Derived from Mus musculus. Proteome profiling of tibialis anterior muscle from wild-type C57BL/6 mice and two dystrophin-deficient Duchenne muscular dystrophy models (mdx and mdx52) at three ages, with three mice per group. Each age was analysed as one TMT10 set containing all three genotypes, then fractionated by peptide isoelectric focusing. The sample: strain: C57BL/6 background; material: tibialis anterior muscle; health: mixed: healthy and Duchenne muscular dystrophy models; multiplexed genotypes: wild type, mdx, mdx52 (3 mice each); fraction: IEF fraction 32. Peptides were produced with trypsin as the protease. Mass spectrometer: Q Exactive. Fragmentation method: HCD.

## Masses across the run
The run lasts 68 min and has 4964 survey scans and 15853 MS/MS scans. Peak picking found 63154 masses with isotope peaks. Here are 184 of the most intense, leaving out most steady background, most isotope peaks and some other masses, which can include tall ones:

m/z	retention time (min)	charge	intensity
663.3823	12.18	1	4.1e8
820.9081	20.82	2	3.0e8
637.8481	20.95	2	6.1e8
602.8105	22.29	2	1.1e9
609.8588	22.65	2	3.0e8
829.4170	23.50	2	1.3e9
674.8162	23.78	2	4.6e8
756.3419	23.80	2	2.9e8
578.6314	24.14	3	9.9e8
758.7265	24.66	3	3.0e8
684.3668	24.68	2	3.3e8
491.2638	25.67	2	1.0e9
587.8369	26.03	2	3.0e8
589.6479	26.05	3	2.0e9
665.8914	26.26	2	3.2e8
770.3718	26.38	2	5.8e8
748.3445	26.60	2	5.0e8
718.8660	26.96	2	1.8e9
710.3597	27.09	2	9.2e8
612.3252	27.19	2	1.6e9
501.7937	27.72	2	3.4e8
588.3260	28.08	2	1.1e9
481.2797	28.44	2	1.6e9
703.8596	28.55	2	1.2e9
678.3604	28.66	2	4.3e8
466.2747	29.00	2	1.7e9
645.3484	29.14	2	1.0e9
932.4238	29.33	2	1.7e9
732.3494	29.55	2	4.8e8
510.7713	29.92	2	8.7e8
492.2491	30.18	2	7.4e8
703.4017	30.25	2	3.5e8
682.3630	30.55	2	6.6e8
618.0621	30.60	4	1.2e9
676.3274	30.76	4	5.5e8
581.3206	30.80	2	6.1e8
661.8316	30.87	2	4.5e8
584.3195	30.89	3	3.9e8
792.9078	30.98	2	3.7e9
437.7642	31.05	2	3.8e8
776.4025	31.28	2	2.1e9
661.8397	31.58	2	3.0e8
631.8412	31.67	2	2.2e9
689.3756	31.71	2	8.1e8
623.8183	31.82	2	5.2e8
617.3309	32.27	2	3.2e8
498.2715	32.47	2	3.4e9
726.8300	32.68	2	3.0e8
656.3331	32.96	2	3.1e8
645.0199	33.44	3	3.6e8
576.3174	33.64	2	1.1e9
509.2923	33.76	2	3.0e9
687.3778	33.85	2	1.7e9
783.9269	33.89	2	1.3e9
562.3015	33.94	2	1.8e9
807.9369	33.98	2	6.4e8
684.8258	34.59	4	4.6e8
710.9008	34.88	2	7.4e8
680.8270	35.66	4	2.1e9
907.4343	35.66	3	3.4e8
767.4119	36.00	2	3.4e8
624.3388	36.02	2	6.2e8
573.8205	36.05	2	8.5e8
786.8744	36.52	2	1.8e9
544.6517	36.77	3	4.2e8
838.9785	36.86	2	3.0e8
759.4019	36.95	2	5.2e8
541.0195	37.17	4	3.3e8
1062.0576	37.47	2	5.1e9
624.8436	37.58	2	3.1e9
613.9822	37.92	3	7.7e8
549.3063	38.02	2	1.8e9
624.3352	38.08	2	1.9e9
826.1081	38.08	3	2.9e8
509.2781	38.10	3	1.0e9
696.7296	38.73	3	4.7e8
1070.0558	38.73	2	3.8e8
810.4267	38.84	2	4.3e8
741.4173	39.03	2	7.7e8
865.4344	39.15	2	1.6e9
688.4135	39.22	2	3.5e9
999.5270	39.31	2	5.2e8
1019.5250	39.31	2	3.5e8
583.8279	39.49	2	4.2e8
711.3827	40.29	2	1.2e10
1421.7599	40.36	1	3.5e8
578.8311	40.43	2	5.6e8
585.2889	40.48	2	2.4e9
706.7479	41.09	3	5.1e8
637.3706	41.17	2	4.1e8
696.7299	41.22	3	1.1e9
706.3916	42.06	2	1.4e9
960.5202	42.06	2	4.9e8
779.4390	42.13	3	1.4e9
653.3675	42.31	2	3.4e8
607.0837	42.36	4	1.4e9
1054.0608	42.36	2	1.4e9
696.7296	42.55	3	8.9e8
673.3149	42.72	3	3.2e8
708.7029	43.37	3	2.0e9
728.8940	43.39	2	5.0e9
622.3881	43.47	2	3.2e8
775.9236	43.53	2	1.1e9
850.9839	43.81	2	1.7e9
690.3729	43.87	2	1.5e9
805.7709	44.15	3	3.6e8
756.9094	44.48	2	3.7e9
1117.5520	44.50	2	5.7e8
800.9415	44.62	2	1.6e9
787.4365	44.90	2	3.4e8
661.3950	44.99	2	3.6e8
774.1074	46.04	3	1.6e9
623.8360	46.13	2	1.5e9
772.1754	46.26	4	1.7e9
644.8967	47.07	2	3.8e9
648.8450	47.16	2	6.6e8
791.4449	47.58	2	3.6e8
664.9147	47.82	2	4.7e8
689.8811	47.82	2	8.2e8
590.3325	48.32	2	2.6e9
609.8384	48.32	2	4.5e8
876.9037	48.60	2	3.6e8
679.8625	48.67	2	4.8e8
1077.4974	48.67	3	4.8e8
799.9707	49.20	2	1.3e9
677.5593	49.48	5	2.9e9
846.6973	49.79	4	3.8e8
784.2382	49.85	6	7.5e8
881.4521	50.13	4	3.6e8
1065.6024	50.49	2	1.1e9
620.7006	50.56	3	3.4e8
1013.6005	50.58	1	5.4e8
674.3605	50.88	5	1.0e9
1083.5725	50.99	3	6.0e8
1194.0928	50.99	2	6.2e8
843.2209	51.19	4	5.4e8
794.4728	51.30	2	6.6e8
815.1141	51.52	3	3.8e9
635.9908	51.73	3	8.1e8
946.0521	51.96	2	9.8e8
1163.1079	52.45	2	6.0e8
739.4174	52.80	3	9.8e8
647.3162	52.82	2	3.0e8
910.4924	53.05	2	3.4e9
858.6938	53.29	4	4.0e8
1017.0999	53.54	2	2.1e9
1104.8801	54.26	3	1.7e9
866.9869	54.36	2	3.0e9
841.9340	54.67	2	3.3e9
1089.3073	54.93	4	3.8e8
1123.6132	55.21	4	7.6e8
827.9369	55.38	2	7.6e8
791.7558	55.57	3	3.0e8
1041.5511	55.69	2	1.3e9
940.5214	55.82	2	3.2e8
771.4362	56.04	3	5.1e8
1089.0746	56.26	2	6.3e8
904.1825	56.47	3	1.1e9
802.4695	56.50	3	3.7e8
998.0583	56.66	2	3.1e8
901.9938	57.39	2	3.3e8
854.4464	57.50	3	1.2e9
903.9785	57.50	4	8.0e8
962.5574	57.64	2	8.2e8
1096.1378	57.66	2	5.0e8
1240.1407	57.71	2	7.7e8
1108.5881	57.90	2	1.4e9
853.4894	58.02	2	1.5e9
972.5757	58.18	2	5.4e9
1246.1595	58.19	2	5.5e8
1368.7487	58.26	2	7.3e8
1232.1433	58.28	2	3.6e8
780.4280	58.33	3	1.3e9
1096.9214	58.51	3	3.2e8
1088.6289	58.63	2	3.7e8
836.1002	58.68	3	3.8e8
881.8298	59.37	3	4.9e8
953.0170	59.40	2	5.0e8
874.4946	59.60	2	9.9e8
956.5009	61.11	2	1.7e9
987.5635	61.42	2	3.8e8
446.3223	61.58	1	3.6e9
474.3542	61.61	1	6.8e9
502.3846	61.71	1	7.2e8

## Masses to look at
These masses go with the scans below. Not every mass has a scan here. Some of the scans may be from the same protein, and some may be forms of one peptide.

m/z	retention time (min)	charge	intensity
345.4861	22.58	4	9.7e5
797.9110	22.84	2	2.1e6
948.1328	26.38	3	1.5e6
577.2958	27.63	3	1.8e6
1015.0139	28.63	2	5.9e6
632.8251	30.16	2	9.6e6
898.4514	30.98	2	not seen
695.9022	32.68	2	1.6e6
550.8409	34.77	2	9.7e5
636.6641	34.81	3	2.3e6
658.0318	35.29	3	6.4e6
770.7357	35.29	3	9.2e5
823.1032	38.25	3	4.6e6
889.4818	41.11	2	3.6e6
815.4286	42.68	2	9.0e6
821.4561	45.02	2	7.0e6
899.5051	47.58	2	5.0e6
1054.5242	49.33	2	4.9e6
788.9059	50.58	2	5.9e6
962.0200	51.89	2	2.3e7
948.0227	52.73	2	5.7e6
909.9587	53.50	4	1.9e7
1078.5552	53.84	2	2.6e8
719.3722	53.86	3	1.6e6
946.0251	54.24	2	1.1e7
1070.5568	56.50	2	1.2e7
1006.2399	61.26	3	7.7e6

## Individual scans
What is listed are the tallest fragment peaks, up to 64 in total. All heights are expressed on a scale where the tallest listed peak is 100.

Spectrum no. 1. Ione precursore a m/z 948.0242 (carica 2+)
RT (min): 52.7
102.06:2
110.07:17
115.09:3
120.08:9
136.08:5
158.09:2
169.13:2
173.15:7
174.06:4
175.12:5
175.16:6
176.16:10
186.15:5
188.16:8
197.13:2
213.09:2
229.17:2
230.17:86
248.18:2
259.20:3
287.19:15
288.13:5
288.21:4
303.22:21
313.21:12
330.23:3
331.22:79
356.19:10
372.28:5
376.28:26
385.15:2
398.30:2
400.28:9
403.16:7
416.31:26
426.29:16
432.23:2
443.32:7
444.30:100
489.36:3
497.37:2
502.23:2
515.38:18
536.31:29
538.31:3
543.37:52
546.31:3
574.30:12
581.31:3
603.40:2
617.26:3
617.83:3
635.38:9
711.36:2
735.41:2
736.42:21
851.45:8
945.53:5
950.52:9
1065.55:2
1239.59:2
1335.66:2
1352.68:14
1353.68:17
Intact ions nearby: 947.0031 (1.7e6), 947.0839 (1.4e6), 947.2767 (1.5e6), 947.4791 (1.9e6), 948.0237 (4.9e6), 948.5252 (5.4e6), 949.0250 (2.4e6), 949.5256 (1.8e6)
Peptide candidates:
1. [+229.1629]-TIVPW[+3.9949]DVDTVC[+57.0215]K[+229.1629] [0.90]
Annotated peaks: 169.13 = int. VP-CO; 197.13 = int. VP; 230.17 = intact tag; 288.13 = int. PW[+3.9949]; 303.22 = a1; 331.22 = b1; 376.28 = y1; 403.16 = int. PW[+3.9949]D; 416.31 = a2; 426.29 = b2-H2O; 444.30 = b2; 502.23 = int. VPW[+3.9949]D; 515.38 = a3; 536.31 = y2; 543.37 = b3; 617.26 = int. PW[+3.9949]DVD; 635.38 = y3; 736.42 = y4; 851.45 = y5; 945.53 = b6; 950.52 = y6; 1065.55 = y7; 1335.66 = y9-NH3; 1352.68 = y9; 1353.68 = y9 iso1

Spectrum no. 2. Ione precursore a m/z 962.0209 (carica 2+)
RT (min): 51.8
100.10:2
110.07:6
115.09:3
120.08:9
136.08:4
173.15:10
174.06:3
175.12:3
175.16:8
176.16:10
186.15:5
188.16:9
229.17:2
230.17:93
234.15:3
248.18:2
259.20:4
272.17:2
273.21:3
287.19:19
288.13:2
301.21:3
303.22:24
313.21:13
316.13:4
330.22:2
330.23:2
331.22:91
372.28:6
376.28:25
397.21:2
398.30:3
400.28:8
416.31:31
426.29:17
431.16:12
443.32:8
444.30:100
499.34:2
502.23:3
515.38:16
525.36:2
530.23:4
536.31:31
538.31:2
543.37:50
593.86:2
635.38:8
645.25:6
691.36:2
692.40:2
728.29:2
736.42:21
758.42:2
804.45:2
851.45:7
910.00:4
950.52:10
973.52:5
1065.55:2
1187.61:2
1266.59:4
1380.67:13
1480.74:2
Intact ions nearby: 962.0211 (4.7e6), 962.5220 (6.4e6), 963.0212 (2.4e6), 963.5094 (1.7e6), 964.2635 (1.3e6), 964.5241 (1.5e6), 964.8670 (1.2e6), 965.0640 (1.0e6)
Relative to scan 1, the neutral mass is about 27.99 Da heavier. Recurring here: that scan's b3, y1, y2, y3, y4, y5, y6 and y7. Moved by the same mass: scan 1's b6 to 973.52, y9 to 1380.67.
Peptide candidates:
1. [+229.1629]-TIVPW[+31.9898]DVDTVC[+57.0215]K[+229.1629] [0.90]
Annotated peaks: 230.17 = intact tag; 288.13 = int. PW[+31.9898]-CO; 303.22 = a1; 316.13 = int. PW[+31.9898]; 331.22 = b1; 376.28 = y1; 416.31 = a2; 426.29 = b2-H2O; 431.16 = int. PW[+31.9898]D; 444.30 = b2; 515.38 = a3; 525.36 = b3-H2O; 530.23 = int. VPW[+31.9898]D; 536.31 = y2; 543.37 = b3; 635.38 = y3; 645.25 = int. PW[+31.9898]DVD; 736.42 = y4; 851.45 = y5; 950.52 = y6; 973.52 = b6; 1065.55 = y7; 1187.61 = b8; 1266.59 = y8-NH3; 1380.67 = y9

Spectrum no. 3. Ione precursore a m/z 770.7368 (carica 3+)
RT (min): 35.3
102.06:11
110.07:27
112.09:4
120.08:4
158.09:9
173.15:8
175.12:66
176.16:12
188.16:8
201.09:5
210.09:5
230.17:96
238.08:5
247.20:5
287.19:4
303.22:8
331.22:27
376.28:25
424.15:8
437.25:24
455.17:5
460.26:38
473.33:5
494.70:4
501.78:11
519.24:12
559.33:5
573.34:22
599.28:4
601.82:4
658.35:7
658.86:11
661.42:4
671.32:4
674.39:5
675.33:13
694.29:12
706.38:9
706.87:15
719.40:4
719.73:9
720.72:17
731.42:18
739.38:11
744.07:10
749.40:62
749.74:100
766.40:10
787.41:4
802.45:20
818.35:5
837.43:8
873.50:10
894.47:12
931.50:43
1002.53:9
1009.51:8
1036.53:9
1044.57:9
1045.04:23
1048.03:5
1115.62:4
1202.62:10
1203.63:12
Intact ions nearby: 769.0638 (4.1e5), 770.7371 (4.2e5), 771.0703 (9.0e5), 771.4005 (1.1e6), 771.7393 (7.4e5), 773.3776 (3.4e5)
Peptide candidates:
1. [+229.1629]-TEITGAEIAEEM[+15.9949]EK[+229.1629]ER [0.99]
Annotated peaks: 102.06 = imm. E; 112.09 = imm. R-NH3; 158.09 = y1-NH3; 175.12 = y1; 230.17 = intact tag; 303.22 = a1; 331.22 = b1; 460.26 = b2; 573.34 = b3; 661.42 = y3; 674.39 = b4; 731.42 = b5; 749.40 = prec-CH4SO 3+; 749.74 = prec-CH4SO 3+ iso1; 802.45 = b6; 873.50 = y5-CH4SO; 931.50 = b7; 1044.57 = b8; 1115.62 = b9; 1202.62 = y8-CH4SO; 1203.63 = y8-CH4SO iso1

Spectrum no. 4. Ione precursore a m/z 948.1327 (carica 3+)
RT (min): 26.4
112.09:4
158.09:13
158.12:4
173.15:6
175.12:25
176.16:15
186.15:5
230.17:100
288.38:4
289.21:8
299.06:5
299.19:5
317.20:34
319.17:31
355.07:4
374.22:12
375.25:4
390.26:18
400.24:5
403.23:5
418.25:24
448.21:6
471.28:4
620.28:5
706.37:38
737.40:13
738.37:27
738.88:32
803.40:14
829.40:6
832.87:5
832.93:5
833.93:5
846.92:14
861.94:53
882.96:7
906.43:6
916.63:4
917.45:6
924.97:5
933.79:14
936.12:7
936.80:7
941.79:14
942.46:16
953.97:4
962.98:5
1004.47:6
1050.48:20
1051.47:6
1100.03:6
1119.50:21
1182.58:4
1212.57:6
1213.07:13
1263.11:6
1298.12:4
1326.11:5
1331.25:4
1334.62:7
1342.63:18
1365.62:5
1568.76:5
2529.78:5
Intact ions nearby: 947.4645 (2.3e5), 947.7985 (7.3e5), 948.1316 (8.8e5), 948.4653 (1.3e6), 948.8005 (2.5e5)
Peptide candidates:
1. [+229.1629]-STPESGESDK[+229.1629]ESVGSSSLGNEGSR via the M+1 peak [0.99]
Annotated peaks: 112.09 = imm. R-NH3; 158.09 = y1-NH3; 175.12 = y1; 230.17 = intact tag; 289.21 = a1; 317.20 = b1; 319.17 = y3; 390.26 = a2; 400.24 = b2-H2O; 418.25 = b2; 448.21 = y4; 738.88 = b10 2+; 803.40 = b11 2+; 846.92 = b12 2+; 861.94 = y15 2+; 906.43 = y9; 917.45 = b7; 924.97 = b14 2+; 941.79 = prec-H2O 3+; 953.97 = y17-H2O 2+; 962.98 = y17 2+; 1004.47 = b8; 1050.48 = y11; 1119.50 = b9; 1212.57 = y22 2+; 1213.07 = y22 2+ iso1; 1365.62 = y14

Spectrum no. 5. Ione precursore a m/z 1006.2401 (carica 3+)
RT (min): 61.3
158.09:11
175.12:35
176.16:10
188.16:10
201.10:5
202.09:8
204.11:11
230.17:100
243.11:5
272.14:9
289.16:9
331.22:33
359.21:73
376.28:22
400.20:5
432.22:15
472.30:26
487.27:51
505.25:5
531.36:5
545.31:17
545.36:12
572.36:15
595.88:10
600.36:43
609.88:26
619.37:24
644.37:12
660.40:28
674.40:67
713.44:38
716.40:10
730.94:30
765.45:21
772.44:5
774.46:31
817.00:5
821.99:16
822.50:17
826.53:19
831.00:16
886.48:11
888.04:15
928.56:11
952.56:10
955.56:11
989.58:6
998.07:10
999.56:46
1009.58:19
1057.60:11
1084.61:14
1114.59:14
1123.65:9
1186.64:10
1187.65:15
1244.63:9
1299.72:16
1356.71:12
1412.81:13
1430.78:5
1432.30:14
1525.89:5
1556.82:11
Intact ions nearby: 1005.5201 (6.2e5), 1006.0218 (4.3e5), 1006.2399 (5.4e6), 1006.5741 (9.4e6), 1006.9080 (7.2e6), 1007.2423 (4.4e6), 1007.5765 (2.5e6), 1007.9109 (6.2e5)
Peptide candidates:
1. [+229.1629]-ELFLK[+229.1629]EEISLLEDLNQVIE[+14.0157]NR [0.90]
Annotated peaks: 158.09 = y1-NH3; 175.12 = y1; 230.17 = intact tag; 243.11 = int. NQ; 272.14 = y2-NH3; 289.16 = y2; 331.22 = a1; 359.21 = b1; 432.22 = y3; 472.30 = b2; 545.31 = y4; 545.36 = b5 2+; 609.88 = b6 2+; 619.37 = b3; 644.37 = y5; 674.40 = b7 2+; 730.94 = b8 2+; 765.45 = b9-H2O 2+; 772.44 = y6; 774.46 = b9 2+; 821.99 = b10-H2O 2+; 822.50 = b10-H2O 2+ iso1; 831.00 = b10 2+; 886.48 = y7; 999.56 = y8; 1009.58 = b13 2+; 1057.60 = b14-NH3 2+; 1114.59 = y9; 1356.71 = y11; 1412.81 = b20-H2O 2+

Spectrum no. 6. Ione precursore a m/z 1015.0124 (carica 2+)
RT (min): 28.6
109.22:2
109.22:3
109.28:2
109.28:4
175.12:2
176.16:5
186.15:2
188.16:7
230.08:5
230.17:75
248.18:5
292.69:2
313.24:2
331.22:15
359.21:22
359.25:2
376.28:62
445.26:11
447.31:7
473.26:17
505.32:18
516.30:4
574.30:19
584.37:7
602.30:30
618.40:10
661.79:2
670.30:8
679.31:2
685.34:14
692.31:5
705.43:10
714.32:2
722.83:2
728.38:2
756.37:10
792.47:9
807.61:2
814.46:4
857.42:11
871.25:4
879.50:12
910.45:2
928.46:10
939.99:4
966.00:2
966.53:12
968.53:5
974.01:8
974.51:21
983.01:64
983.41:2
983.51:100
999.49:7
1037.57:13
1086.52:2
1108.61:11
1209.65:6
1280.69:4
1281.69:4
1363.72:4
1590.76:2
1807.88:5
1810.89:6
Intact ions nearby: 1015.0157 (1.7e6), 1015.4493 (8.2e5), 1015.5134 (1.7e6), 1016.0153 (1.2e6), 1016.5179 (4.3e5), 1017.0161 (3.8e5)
Peptide candidates:
1. [+229.1629]-ENEM[+15.9949]ATAASSSSLEK[+229.1629] [0.99]
Annotated peaks: 230.17 = intact tag; 331.22 = a1; 359.21 = b1; 359.25 = y1-NH3; 376.28 = y1; 445.26 = a2; 473.26 = b2; 505.32 = y2; 574.30 = a3; 602.30 = b3; 618.40 = y3; 685.34 = b4-CH4SO; 705.43 = y4; 756.37 = b5-CH4SO; 792.47 = y5; 857.42 = b6-CH4SO; 879.50 = y6; 928.46 = b7-CH4SO; 966.53 = y7; 983.01 = prec-CH4SO 2+; 983.51 = prec-CH4SO 2+ iso1; 999.49 = b8-CH4SO; 1037.57 = y8; 1086.52 = b9-CH4SO; 1108.61 = y9; 1209.65 = y10; 1280.69 = y11; 1281.69 = y11 iso1; 1363.72 = y12-CH4SO

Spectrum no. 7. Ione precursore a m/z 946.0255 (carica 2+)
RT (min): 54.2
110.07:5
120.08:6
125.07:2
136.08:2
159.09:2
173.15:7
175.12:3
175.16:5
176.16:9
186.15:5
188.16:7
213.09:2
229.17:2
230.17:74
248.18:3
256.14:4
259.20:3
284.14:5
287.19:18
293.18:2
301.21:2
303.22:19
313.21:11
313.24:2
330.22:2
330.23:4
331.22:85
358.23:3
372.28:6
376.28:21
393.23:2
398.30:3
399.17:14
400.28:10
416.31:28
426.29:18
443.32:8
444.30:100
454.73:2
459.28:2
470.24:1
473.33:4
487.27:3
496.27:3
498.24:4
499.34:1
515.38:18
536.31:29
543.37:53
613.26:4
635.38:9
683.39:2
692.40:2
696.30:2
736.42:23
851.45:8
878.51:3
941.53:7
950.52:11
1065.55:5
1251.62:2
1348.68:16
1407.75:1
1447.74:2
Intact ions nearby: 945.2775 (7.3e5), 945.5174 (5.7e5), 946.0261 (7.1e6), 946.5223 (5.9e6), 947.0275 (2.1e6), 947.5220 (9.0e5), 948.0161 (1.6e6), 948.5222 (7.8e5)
Compared with scan 1, this peptide measures about 4.00 Da lighter. Recurring here: scan 1's b3, y1, y2, y3, y4, y5, y6 and y7. Moved by the same mass: scan 1's b6 to 941.53, y9 to 1348.68.
Peptide candidates:
1. [+229.1629]-TIVPWDVDTVC[+57.0215]K[+229.1629] [0.99]
Annotated peaks: 159.09 = imm. W; 230.17 = intact tag; 256.14 = int. PW-CO; 284.14 = int. PW; 303.22 = a1; 331.22 = b1; 376.28 = y1; 399.17 = int. PWD; 416.31 = a2; 426.29 = b2-H2O; 444.30 = b2; 498.24 = int. VPWD; 515.38 = a3; 536.31 = y2; 543.37 = b3; 613.26 = int. PWDVD; 635.38 = y3; 736.42 = y4; 851.45 = y5; 941.53 = b6; 950.52 = y6; 1065.55 = y7; 1251.62 = y8; 1348.68 = y9; 1447.74 = y10

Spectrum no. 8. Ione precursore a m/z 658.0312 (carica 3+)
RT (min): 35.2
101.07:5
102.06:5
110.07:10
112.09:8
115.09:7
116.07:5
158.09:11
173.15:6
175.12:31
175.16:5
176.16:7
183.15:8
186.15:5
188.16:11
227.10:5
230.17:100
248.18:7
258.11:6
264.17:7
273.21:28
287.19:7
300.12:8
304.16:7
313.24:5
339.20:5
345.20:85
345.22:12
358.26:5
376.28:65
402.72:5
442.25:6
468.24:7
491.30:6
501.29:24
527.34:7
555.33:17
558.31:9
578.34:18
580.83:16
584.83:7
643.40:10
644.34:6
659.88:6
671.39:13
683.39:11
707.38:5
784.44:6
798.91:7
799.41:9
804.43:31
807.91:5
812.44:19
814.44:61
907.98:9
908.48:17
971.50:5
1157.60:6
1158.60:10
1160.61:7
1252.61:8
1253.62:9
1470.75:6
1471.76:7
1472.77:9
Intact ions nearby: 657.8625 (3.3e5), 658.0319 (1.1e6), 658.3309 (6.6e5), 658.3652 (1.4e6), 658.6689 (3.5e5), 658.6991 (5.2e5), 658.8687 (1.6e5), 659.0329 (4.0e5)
Peptide candidates:
1. [+229.1629]-DPIQEISRPESDK[+229.1629] [0.99]
Annotated peaks: 101.07 = imm. Q; 102.06 = imm. E; 112.09 = imm. R-NH3; 227.10 = int. PE; 230.17 = intact tag; 258.11 = int. QE; 339.20 = int. PIQ; 345.20 = b1; 358.26 = y1-H2O; 376.28 = y1; 402.72 = y5 2+; 442.25 = b2; 468.24 = int. PIQE; 491.30 = y2; 527.34 = a3; 555.33 = b3; 578.34 = y3; 580.83 = y8 2+; 584.83 = b8 2+; 683.39 = b4; 707.38 = y4; 784.44 = a5; 798.91 = b12 2+; 799.41 = b12 2+ iso1; 804.43 = y5; 812.44 = b5; 814.44 = y12 2+

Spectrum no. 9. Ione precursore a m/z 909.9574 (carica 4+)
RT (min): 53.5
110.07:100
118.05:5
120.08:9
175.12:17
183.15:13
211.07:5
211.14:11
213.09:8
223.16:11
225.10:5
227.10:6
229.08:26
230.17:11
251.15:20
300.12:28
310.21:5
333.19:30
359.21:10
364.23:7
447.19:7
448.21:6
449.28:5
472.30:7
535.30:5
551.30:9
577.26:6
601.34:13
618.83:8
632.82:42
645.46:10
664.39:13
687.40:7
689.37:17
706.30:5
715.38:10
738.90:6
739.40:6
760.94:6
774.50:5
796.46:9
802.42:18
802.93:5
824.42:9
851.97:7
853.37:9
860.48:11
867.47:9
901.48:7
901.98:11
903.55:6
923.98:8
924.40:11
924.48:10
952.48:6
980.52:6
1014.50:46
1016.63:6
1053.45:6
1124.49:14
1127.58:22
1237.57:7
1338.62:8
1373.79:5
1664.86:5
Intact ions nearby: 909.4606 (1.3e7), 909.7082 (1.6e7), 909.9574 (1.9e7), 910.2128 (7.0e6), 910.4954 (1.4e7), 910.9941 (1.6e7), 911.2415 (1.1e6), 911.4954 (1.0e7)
Peptide candidates:
1. [+229.1629]-ELENSPDIHIVQAGN[+0.9840]LHSLTIAEAFEEDTGR via the M+1 peak [0.50]
2. [+229.1629]-ELENSPDIHIVQAGNLHSLTIAEAFEEDTGR via the M+2 peak [0.35]
Deamidation and a 13C precursor both add about 1 Da.
Annotated peaks, assuming the first: 110.07 = imm. H; 120.08 = imm. F; 175.12 = y1; 213.09 = int. PD; 223.16 = int. IH-CO; 225.10 = int. HS; 230.17 = intact tag; 251.15 = int. IH; 300.12 = int. SPD; 333.19 = y3; 359.21 = b1; 364.23 = int. IHI; 448.21 = y4; 472.30 = b2; 577.26 = y5; 601.34 = b3; 632.82 = b9 2+; 689.37 = b10 2+; 706.30 = y6; 715.38 = b4; 738.90 = b11 2+; 739.40 = b11 2+ iso1; 802.42 = b5; 802.93 = b12 2+; 853.37 = y7; 924.40 = y8; 1014.50 = b7; 1053.45 = y9; 1124.49 = y10; 1127.58 = b8; 1237.57 = y11; 1338.62 = y12

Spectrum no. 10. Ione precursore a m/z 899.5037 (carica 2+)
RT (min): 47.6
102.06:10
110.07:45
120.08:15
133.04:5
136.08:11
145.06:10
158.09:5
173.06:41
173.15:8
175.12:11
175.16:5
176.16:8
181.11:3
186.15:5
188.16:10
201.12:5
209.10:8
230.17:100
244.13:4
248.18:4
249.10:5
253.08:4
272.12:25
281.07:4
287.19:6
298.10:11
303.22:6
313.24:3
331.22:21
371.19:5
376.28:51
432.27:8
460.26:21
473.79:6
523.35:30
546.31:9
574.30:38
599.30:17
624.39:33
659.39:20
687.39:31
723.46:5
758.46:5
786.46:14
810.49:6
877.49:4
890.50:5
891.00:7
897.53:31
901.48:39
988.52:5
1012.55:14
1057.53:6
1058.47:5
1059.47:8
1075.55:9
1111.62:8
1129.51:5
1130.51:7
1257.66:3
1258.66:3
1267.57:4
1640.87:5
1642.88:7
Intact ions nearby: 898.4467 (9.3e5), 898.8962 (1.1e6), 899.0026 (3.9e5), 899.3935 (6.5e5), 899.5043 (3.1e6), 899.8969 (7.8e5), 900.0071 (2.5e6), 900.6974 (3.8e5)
Peptide candidates:
1. [+229.1629]-TENLVDSSVTFK[+229.1629] [0.99]
Annotated peaks: 102.06 = imm. E; 120.08 = imm. F; 201.12 = int. VT; 230.17 = intact tag; 303.22 = a1; 331.22 = b1; 376.28 = y1; 432.27 = a2; 460.26 = b2; 523.35 = y2; 546.31 = a3; 574.30 = b3; 624.39 = y3; 659.39 = a4; 687.39 = b4; 723.46 = y4; 758.46 = a5; 786.46 = b5; 810.49 = y5; 890.50 = prec-H2O 2+; 891.00 = prec-H2O 2+ iso1; 897.53 = y6; 901.48 = b6; 988.52 = b7; 1012.55 = y7; 1057.53 = b8-H2O; 1075.55 = b8; 1111.62 = y8; 1257.66 = b10-H2O; 1258.66 = b10-H2O iso1

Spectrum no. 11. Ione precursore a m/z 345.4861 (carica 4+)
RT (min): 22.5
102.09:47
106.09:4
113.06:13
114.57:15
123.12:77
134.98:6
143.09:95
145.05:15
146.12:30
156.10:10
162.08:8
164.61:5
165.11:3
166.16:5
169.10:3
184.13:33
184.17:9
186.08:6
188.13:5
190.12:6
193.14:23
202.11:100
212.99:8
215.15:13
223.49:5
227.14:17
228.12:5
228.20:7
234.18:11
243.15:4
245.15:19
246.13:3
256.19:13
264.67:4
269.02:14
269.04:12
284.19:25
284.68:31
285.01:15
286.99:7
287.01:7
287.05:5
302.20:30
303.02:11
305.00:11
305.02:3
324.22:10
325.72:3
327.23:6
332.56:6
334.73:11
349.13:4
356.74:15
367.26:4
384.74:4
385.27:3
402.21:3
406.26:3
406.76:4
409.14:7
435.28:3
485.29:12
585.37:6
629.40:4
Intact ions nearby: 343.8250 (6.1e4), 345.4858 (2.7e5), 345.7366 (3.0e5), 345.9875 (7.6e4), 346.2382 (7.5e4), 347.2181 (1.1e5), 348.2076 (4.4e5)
Peptide candidates: no reliable match

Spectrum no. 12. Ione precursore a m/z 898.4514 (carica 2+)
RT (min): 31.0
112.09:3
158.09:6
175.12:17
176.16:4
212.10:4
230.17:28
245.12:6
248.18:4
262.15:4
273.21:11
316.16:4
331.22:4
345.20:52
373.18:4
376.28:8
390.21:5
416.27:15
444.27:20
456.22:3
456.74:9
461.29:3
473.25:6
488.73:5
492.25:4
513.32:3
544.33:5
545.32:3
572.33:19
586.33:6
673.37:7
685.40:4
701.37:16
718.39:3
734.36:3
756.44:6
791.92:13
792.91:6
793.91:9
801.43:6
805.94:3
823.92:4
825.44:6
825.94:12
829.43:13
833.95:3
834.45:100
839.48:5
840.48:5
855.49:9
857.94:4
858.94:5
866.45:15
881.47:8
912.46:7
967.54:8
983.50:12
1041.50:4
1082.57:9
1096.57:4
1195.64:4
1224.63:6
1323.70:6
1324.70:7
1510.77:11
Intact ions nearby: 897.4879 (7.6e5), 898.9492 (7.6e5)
Peptide candidates:
1. [+229.1629]-DVQEQM[+15.9949]AVLM[+15.9949]QSR [0.99]
Annotated peaks: 112.09 = imm. R-NH3; 158.09 = y1-NH3; 175.12 = y1; 230.17 = intact tag; 245.12 = y2-NH3; 262.15 = y2; 345.20 = b1; 373.18 = y3-NH3; 390.21 = y3; 416.27 = a2; 444.27 = b2; 473.25 = y4-CH4SO; 544.33 = a3; 572.33 = b3; 586.33 = y5-CH4SO; 685.40 = y6-CH4SO; 701.37 = b4; 756.44 = y7-CH4SO; 801.43 = a5; 829.43 = b5; 866.45 = prec-CH4SO 2+; 912.46 = b6-CH4SO; 983.50 = b7-CH4SO; 1082.57 = b8-CH4SO

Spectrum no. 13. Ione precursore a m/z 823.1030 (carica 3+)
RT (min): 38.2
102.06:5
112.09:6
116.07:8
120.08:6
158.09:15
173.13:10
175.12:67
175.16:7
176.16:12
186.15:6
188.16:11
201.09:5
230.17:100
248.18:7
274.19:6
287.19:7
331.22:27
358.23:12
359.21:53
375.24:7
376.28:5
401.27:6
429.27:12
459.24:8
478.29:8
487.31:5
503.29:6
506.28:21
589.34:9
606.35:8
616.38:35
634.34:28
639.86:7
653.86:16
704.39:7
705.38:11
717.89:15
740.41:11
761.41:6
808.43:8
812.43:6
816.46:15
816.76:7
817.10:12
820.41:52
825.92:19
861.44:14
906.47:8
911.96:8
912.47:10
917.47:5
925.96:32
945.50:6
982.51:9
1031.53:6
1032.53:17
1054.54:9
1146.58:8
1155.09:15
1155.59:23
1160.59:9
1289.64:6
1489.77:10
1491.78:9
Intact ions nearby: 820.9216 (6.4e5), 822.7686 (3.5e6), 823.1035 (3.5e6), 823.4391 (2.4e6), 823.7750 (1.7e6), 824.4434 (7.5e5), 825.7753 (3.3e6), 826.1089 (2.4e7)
Peptide candidates:
1. [+229.1629]-EFQADK[+229.1629]EQSEAELQTVR via the M+1 peak [0.99]
Annotated peaks: 102.06 = imm. E; 112.09 = imm. R-NH3; 120.08 = imm. F; 158.09 = y1-NH3; 175.12 = y1; 201.09 = int. EA; 230.17 = intact tag; 274.19 = y2; 331.22 = a1; 359.21 = b1; 375.24 = y3; 478.29 = a2; 487.31 = int. K[+229.1629]E; 503.29 = y4; 506.28 = b2; 589.34 = b6 2+; 606.35 = a3; 616.38 = y5; 634.34 = b3; 653.86 = b7 2+; 705.38 = b4; 717.89 = b8 2+; 761.41 = b9 2+; 816.46 = y7; 816.76 = prec-H2O 3+; 817.10 = prec-NH3 3+; 820.41 = b5; 825.92 = b10 2+; 861.44 = b11 2+; 925.96 = b12 2+; 945.50 = y8; 982.51 = b13 2+; 1032.53 = y9; 1054.54 = y16 2+; 1160.59 = y10; 1289.64 = y11

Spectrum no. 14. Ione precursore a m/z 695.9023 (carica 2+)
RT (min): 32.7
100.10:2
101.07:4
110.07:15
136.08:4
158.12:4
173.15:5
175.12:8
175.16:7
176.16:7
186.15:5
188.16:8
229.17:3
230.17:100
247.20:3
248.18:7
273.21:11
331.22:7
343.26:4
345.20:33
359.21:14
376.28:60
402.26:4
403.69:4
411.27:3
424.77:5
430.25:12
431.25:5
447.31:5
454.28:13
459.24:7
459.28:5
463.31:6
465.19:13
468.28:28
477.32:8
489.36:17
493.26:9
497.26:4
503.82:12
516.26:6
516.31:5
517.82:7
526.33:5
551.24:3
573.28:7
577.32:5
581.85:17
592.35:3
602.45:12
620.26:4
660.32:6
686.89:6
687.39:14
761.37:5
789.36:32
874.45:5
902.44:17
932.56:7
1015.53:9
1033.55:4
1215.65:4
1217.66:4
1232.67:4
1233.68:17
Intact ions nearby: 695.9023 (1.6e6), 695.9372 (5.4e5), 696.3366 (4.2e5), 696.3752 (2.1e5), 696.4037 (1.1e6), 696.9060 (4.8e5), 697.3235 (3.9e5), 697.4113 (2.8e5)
Peptide candidates:
1. [+229.1629]-DNGGSEILK[+229.1629] [0.99]
Annotated peaks: 230.17 = intact tag; 345.20 = b1; 376.28 = y1; 431.25 = a2; 459.24 = b2; 489.36 = y2; 516.26 = b3; 573.28 = b4; 602.45 = y3; 660.32 = b5; 686.89 = prec-H2O 2+; 687.39 = prec-NH3 2+; 761.37 = a6; 789.36 = b6; 874.45 = a7; 902.44 = b7; 932.56 = y7; 1015.53 = b8

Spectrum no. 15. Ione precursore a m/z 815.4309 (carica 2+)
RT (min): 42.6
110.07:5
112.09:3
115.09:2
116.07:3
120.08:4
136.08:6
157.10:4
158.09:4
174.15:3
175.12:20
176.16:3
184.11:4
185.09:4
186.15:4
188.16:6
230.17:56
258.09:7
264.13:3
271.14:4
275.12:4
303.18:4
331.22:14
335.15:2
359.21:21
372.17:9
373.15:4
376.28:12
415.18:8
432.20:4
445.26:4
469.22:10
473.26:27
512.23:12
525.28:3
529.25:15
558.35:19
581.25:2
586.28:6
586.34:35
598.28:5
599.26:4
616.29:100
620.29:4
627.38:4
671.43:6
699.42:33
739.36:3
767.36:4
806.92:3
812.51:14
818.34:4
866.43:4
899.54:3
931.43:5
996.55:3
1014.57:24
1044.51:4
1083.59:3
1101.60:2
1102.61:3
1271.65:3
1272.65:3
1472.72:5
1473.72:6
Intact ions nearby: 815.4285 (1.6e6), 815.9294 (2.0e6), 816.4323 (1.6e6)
Peptide candidates:
1. [+229.1629]-ENLLLSDSPPC[+57.0215]R [0.99]
Annotated peaks: 112.09 = imm. R-NH3; 157.10 = int. SP-CO; 158.09 = y1-NH3; 175.12 = y1; 185.09 = int. SP; 230.17 = intact tag; 258.09 = int. PC[+57.0215]; 331.22 = a1; 335.15 = y2; 359.21 = b1; 415.18 = y3-NH3; 432.20 = y3; 445.26 = a2; 473.26 = b2; 512.23 = y4-NH3; 529.25 = y4; 558.35 = a3; 586.34 = b3; 598.28 = y5-H2O; 599.26 = y5-NH3; 616.29 = y5; 671.43 = a4; 699.42 = b4; 806.92 = prec-NH3 2+; 812.51 = b5; 818.34 = y7; 899.54 = b6; 931.43 = y8; 996.55 = b7-H2O; 1014.57 = b7; 1044.51 = y9; 1083.59 = b8-H2O; 1101.60 = b8; 1102.61 = b8 iso1; 1271.65 = y11; 1272.65 = y11 iso1

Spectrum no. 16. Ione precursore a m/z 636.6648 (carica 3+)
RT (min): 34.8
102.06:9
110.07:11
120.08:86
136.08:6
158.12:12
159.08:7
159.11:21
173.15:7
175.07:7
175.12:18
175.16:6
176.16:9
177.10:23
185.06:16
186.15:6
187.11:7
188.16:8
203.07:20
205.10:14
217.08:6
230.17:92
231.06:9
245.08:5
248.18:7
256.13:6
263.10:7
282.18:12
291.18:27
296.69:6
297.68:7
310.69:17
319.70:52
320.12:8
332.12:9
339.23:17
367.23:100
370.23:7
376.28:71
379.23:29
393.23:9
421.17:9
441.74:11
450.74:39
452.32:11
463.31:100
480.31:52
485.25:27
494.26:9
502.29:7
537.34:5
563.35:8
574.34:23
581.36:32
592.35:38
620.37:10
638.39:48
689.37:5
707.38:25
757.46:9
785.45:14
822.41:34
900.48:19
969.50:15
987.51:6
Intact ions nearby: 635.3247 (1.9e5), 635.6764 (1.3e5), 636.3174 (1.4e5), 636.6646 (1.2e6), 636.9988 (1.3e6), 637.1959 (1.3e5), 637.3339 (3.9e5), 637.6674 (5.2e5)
Peptide candidates:
1. [+229.1629]-HITGFDSVDDESK[+229.1629] [0.99]
Annotated peaks: 102.06 = imm. E; 110.07 = imm. H; 120.08 = imm. F; 159.08 = int. TG; 159.11 = int. SV-CO; 175.07 = int. DS-CO; 177.10 = int. GF-CO; 185.06 = int. DS-H2O; 187.11 = int. SV; 203.07 = int. DS; 205.10 = int. GF; 217.08 = int. ES; 230.17 = intact tag; 231.06 = int. DD; 245.08 = int. DE; 263.10 = int. FD; 282.18 = b3-H2O 2+; 291.18 = b3 2+; 310.69 = b4-H2O 2+; 319.70 = b4 2+; 320.12 = int. GFD; 339.23 = a1; 367.23 = b1; 376.28 = y1; 393.23 = b5 2+; 421.17 = int. TGFD; 441.74 = b6-H2O 2+; 450.74 = b6 2+; 452.32 = a2; 463.31 = y2; 480.31 = b2; 485.25 = b7-H2O 2+; 494.26 = b7 2+; 563.35 = b3-H2O; 574.34 = y3-H2O; 581.36 = b3; 592.35 = y3; 620.37 = b4-H2O; 638.39 = b4; 689.37 = y4-H2O; 707.38 = y4; 757.46 = a5; 785.45 = b5; 822.41 = y5; 900.48 = b6; 969.50 = b7-H2O; 987.51 = b7

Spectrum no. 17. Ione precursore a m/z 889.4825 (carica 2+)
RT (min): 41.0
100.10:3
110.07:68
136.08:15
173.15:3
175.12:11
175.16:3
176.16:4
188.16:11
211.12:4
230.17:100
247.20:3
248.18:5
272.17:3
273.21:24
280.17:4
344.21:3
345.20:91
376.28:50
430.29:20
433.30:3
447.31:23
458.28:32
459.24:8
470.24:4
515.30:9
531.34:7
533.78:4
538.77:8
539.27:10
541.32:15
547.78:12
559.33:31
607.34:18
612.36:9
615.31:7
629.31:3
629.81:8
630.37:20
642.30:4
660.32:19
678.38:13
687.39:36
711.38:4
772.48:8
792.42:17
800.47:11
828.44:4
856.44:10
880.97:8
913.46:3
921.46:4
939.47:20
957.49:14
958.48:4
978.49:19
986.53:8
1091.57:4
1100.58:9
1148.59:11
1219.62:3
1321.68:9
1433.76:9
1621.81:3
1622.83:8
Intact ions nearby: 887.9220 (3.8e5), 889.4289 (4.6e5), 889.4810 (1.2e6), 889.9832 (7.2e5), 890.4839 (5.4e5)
Peptide candidates:
1. [+229.1629]-DLTAGLGENAC[+57.0215]AK[+229.1629] [0.99]
Annotated peaks: 230.17 = intact tag; 345.20 = b1; 376.28 = y1; 430.29 = a2; 447.31 = y2; 458.28 = b2; 531.34 = a3; 541.32 = b3-H2O; 559.33 = b3; 607.34 = y3; 612.36 = b4-H2O; 630.37 = b4; 678.38 = y4; 687.39 = b5; 772.48 = a6; 792.42 = y5; 800.47 = b6; 880.97 = prec-NH3 2+; 921.46 = y6; 978.49 = y7; 986.53 = b8; 1091.57 = y8; 1100.58 = b9; 1148.59 = y9; 1219.62 = y10; 1433.76 = y12

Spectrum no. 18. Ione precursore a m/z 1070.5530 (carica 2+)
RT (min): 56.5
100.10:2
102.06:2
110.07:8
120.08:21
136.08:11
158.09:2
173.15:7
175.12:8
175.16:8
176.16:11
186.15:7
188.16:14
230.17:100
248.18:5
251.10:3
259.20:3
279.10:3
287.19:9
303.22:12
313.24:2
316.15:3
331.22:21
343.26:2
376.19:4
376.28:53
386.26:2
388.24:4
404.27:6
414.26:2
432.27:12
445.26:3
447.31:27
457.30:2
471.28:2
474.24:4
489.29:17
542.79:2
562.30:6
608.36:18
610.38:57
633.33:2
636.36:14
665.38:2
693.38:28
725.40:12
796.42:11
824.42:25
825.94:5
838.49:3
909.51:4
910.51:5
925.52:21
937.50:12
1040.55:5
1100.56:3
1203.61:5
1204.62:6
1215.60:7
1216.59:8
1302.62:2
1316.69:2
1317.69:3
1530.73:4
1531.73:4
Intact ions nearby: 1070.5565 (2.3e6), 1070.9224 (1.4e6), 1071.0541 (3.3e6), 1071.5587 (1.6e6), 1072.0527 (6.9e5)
Peptide candidates:
1. [+229.1629]-TTGFGMIYDSLDYAK[+229.1629] [0.99]
Annotated peaks: 120.08 = imm. F; 136.08 = imm. Y; 230.17 = intact tag; 251.10 = int. YD-CO; 279.10 = int. YD; 303.22 = a1; 316.15 = int. DSL; 331.22 = b1; 376.28 = y1; 404.27 = a2; 414.26 = b2-H2O; 432.27 = b2; 447.31 = y2; 471.28 = b3-H2O; 489.29 = b3; 608.36 = a4; 610.38 = y3; 636.36 = b4; 665.38 = a5; 693.38 = b5; 725.40 = y4; 796.42 = a6; 824.42 = b6; 838.49 = y5; 909.51 = a7; 910.51 = a7 iso1; 925.52 = y6; 937.50 = b7; 1040.55 = y7; 1100.56 = b8; 1203.61 = y8; 1204.62 = y8 iso1; 1215.60 = b9; 1216.59 = b9 iso1; 1302.62 = b10; 1316.69 = y9; 1530.73 = b12; 1531.73 = b12 iso1

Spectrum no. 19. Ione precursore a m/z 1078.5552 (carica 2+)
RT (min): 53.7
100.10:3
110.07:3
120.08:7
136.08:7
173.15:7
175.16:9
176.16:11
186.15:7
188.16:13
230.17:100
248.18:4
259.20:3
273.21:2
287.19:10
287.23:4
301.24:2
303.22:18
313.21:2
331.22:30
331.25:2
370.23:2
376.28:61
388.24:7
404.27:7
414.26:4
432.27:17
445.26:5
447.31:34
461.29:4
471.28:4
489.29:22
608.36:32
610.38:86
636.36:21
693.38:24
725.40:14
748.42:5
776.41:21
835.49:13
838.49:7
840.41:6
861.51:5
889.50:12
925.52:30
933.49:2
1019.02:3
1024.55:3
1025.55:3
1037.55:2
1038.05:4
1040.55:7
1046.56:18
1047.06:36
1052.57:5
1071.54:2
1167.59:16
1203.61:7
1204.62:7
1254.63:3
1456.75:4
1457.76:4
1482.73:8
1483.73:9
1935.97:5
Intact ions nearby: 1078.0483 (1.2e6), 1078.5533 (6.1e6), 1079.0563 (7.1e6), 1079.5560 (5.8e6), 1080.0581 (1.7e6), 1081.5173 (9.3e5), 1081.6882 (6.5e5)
Compared with scan 18, the neutral mass is about 16.00 Da heavier. The peaks in common include scan 18's y1, y2, y3, y4, y5, y6, y7 and y8. Moved by the same mass: scan 18's b6 to 840.41.
Peptide candidates:
1. [+229.1629]-TTGFGM[+15.9949]IYDSLDYAK[+229.1629] [0.99]
Annotated peaks: 120.08 = imm. F; 136.08 = imm. Y; 230.17 = intact tag; 303.22 = a1; 331.22 = b1; 376.28 = y1; 404.27 = a2; 414.26 = b2-H2O; 432.27 = b2; 447.31 = y2; 461.29 = a3; 471.28 = b3-H2O; 489.29 = b3; 608.36 = a4; 610.38 = y3; 636.36 = b4; 693.38 = b5; 725.40 = y4; 776.41 = b6-CH4SO; 838.49 = y5; 840.41 = b6; 889.50 = b7-CH4SO; 925.52 = y6; 1040.55 = y7; 1046.56 = prec-CH4SO 2+; 1047.06 = prec-CH4SO 2+ iso1; 1052.57 = b8-CH4SO; 1167.59 = b9-CH4SO; 1203.61 = y8; 1204.62 = y8 iso1; 1456.75 = y11-CH4SO; 1457.76 = y11-CH4SO iso1; 1482.73 = b12-CH4SO; 1483.73 = b12-CH4SO iso1

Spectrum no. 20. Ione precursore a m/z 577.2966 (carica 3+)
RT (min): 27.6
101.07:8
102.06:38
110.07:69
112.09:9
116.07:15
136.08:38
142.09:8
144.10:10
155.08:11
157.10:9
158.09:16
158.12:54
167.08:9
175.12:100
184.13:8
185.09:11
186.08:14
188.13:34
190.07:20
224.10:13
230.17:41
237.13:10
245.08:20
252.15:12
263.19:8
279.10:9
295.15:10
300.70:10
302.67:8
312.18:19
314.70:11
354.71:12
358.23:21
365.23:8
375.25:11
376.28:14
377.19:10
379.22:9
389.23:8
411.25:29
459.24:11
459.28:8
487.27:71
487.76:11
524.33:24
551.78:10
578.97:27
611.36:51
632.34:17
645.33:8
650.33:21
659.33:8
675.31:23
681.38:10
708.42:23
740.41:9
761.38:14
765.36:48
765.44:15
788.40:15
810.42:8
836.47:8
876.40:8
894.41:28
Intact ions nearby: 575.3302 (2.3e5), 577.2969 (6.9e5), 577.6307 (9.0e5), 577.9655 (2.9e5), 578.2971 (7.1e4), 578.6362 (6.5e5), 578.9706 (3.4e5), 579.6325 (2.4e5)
Peptide candidates:
1. [+229.1629]-QEYDEAGPSIVHR [0.99]
Annotated peaks: 101.07 = imm. Q; 102.06 = imm. E; 110.07 = imm. H; 112.09 = imm. R-NH3; 136.08 = imm. Y; 155.08 = int. GP; 157.10 = int. PS-CO; 158.09 = y1-NH3; 167.08 = int. PS-H2O; 175.12 = y1; 185.09 = int. PS; 230.17 = intact tag; 237.13 = int. VH; 245.08 = int. DE; 279.10 = int. YD; 295.15 = y2-NH3; 312.18 = y2; 354.71 = y6 2+; 358.23 = b1; 411.25 = y3; 459.28 = a2; 487.27 = b2; 524.33 = y4; 611.36 = y5; 650.33 = b3; 708.42 = y6; 765.36 = b4; 765.44 = y7; 836.47 = y8; 894.41 = b5

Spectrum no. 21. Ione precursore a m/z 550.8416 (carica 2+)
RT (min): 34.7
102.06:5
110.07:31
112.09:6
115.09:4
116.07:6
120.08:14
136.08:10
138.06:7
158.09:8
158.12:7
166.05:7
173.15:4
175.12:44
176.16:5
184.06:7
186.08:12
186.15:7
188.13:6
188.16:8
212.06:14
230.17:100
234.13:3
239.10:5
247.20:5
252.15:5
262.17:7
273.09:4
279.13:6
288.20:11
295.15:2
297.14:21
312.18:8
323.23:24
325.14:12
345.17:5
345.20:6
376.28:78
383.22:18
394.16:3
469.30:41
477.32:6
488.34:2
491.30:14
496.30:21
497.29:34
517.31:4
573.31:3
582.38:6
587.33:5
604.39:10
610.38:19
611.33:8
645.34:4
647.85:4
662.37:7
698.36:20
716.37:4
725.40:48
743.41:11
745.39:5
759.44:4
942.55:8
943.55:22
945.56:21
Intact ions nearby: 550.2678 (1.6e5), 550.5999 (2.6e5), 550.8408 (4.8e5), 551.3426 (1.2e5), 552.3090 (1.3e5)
Peptide candidates:
1. [+42.0106]-VLELLDK[+229.1629] [0.80]
Annotated peaks: 102.06 = imm. E; 230.17 = intact tag; 376.28 = y1; 469.30 = a4; 491.30 = y2; 497.29 = b4; 582.38 = a5; 604.39 = y3; 610.38 = b5; 725.40 = b6

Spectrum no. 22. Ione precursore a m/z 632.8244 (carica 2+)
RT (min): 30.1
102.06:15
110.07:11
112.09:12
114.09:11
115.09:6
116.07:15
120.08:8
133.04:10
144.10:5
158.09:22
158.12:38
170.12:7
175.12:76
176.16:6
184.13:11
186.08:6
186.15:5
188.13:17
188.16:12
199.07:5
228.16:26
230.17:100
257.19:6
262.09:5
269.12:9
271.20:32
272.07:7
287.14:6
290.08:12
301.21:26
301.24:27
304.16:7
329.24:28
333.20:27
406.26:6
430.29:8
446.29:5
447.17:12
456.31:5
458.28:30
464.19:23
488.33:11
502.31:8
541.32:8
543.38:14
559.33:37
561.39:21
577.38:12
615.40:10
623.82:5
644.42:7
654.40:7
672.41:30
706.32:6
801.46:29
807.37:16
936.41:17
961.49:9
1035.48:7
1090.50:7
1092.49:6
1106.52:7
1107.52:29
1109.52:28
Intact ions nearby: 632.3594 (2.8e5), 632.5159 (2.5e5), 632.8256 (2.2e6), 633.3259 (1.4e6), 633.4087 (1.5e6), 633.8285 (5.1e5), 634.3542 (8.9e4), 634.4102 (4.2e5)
Peptide candidates:
1. [+229.1629]-VETLEC[+57.0215]ER [0.99]
Annotated peaks: 102.06 = imm. E; 112.09 = imm. R-NH3; 133.04 = imm. C(cam); 158.09 = y1-NH3; 175.12 = y1; 230.17 = intact tag; 287.14 = y2-NH3; 301.24 = a1; 304.16 = y2; 329.24 = b1; 430.29 = a2; 447.17 = y3-NH3; 458.28 = b2; 464.19 = y3; 541.32 = b3-H2O; 559.33 = b3; 623.82 = prec-H2O 2+; 644.42 = a4; 654.40 = b4-H2O; 672.41 = b4; 706.32 = y5; 801.46 = b5; 807.37 = y6; 936.41 = y7; 961.49 = b6

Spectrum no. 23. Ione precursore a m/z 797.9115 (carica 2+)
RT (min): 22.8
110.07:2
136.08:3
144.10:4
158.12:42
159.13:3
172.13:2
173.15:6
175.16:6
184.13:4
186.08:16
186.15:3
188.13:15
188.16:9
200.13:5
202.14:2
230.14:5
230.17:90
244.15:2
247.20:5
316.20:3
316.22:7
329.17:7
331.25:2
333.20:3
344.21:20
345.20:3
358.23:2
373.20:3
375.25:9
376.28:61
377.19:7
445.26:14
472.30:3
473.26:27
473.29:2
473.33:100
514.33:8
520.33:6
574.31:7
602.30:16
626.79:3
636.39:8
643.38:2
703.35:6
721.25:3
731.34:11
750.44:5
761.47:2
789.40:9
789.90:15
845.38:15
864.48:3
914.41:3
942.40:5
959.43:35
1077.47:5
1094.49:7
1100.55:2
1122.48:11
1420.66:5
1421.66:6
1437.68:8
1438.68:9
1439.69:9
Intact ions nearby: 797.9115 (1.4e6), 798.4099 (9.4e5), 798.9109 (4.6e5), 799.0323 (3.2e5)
Peptide candidates:
1. [+229.1629]-NEEENNYPK[+229.1629] [0.99]
Annotated peaks: 136.08 = imm. Y; 230.17 = intact tag; 316.22 = a1; 344.21 = b1; 376.28 = y1; 445.26 = a2; 473.26 = b2; 473.33 = y2; 574.31 = a3; 602.30 = b3; 636.39 = y3; 703.35 = a4; 731.34 = b4; 750.44 = y4; 789.40 = prec-NH3 2+; 789.90 = prec-NH3 2+ iso1; 845.38 = b5; 864.48 = y5; 942.40 = b6-NH3; 959.43 = b6

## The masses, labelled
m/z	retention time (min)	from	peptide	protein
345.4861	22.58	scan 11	not assigned	-
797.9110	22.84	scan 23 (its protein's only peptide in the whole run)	[+229.1629]-NEEENNYPK[+229.1629]	Mndal (rests on one peptide)
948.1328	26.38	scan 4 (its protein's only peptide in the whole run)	[+229.1629]-STPESGESDK[+229.1629]ESVGSSSLGNEGSR via the M+1 peak	Otud7b (rests on one peptide)
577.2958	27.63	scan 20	[+229.1629]-QEYDEAGPSIVHR	Acta1 (or a close relative)
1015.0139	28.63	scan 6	[+229.1629]-ENEM[+15.9949]ATAASSSSLEK[+229.1629]	Acta1 (or a close relative)
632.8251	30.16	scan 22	[+229.1629]-VETLEC[+57.0215]ER	Numa1
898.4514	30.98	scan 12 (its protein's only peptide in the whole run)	[+229.1629]-DVQEQM[+15.9949]AVLM[+15.9949]QSR	Rabep1 (rests on one peptide)
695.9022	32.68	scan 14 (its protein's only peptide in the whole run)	[+229.1629]-DNGGSEILK[+229.1629]	Fndc3b (rests on one peptide)
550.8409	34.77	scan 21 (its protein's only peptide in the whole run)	[+42.0106]-VLELLDK[+229.1629] (uncertain)	Ywhab (or a close relative), if the peptide is right (rests on one peptide)
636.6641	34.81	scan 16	[+229.1629]-HITGFDSVDDESK[+229.1629]	Ampd1
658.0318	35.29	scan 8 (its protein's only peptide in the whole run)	[+229.1629]-DPIQEISRPESDK[+229.1629]	Fhip1a (rests on one peptide)
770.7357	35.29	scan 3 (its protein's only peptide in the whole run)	[+229.1629]-TEITGAEIAEEM[+15.9949]EK[+229.1629]ER	Asap1 (rests on one peptide)
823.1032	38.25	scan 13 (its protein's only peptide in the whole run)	[+229.1629]-EFQADK[+229.1629]EQSEAELQTVR via the M+1 peak	Calcoco1 (rests on one peptide)
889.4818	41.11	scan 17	[+229.1629]-DLTAGLGENAC[+57.0215]AK[+229.1629]	Ubr3
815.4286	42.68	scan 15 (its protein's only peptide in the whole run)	[+229.1629]-ENLLLSDSPPC[+57.0215]R	Rock2 (rests on one peptide)
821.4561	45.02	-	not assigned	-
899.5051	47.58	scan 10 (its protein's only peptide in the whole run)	[+229.1629]-TENLVDSSVTFK[+229.1629]	Vamp7 (rests on one peptide)
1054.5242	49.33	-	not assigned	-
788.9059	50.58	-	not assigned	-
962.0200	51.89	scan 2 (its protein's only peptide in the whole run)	[+229.1629]-TIVPW[+31.9898]DVDTVC[+57.0215]K[+229.1629]	Bckdhb (rests on one peptide)
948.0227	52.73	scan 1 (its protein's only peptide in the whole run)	[+229.1629]-TIVPW[+3.9949]DVDTVC[+57.0215]K[+229.1629]	Bckdhb (rests on one peptide)
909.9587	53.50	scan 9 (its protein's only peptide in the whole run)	[+229.1629]-ELENSPDIHIVQAGN[+0.9840]LHSLTIAEAFEEDTGR via the M+1 peak (uncertain)	Mypn (rests on one peptide)
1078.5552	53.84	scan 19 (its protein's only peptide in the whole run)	[+229.1629]-TTGFGM[+15.9949]IYDSLDYAK[+229.1629]	Rps24 (rests on one peptide)
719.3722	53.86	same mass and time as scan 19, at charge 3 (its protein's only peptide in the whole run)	[+229.1629]-TTGFGM[+15.9949]IYDSLDYAK[+229.1629]	Rps24 (rests on one peptide)
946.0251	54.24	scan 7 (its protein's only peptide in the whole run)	[+229.1629]-TIVPWDVDTVC[+57.0215]K[+229.1629]	Bckdhb (rests on one peptide)
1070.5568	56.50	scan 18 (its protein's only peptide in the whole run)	[+229.1629]-TTGFGMIYDSLDYAK[+229.1629]	Rps24 (rests on one peptide)
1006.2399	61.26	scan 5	[+229.1629]-ELFLK[+229.1629]EEISLLEDLNQVIE[+14.0157]NR	Srl

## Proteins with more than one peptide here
- Scans 6 and 20: 2 peptides of Actin, alpha skeletal muscle (Acta1, P68134). These scans cover residues 226-240 and 362-374 of its 377 residues. Each could also come from a close relative.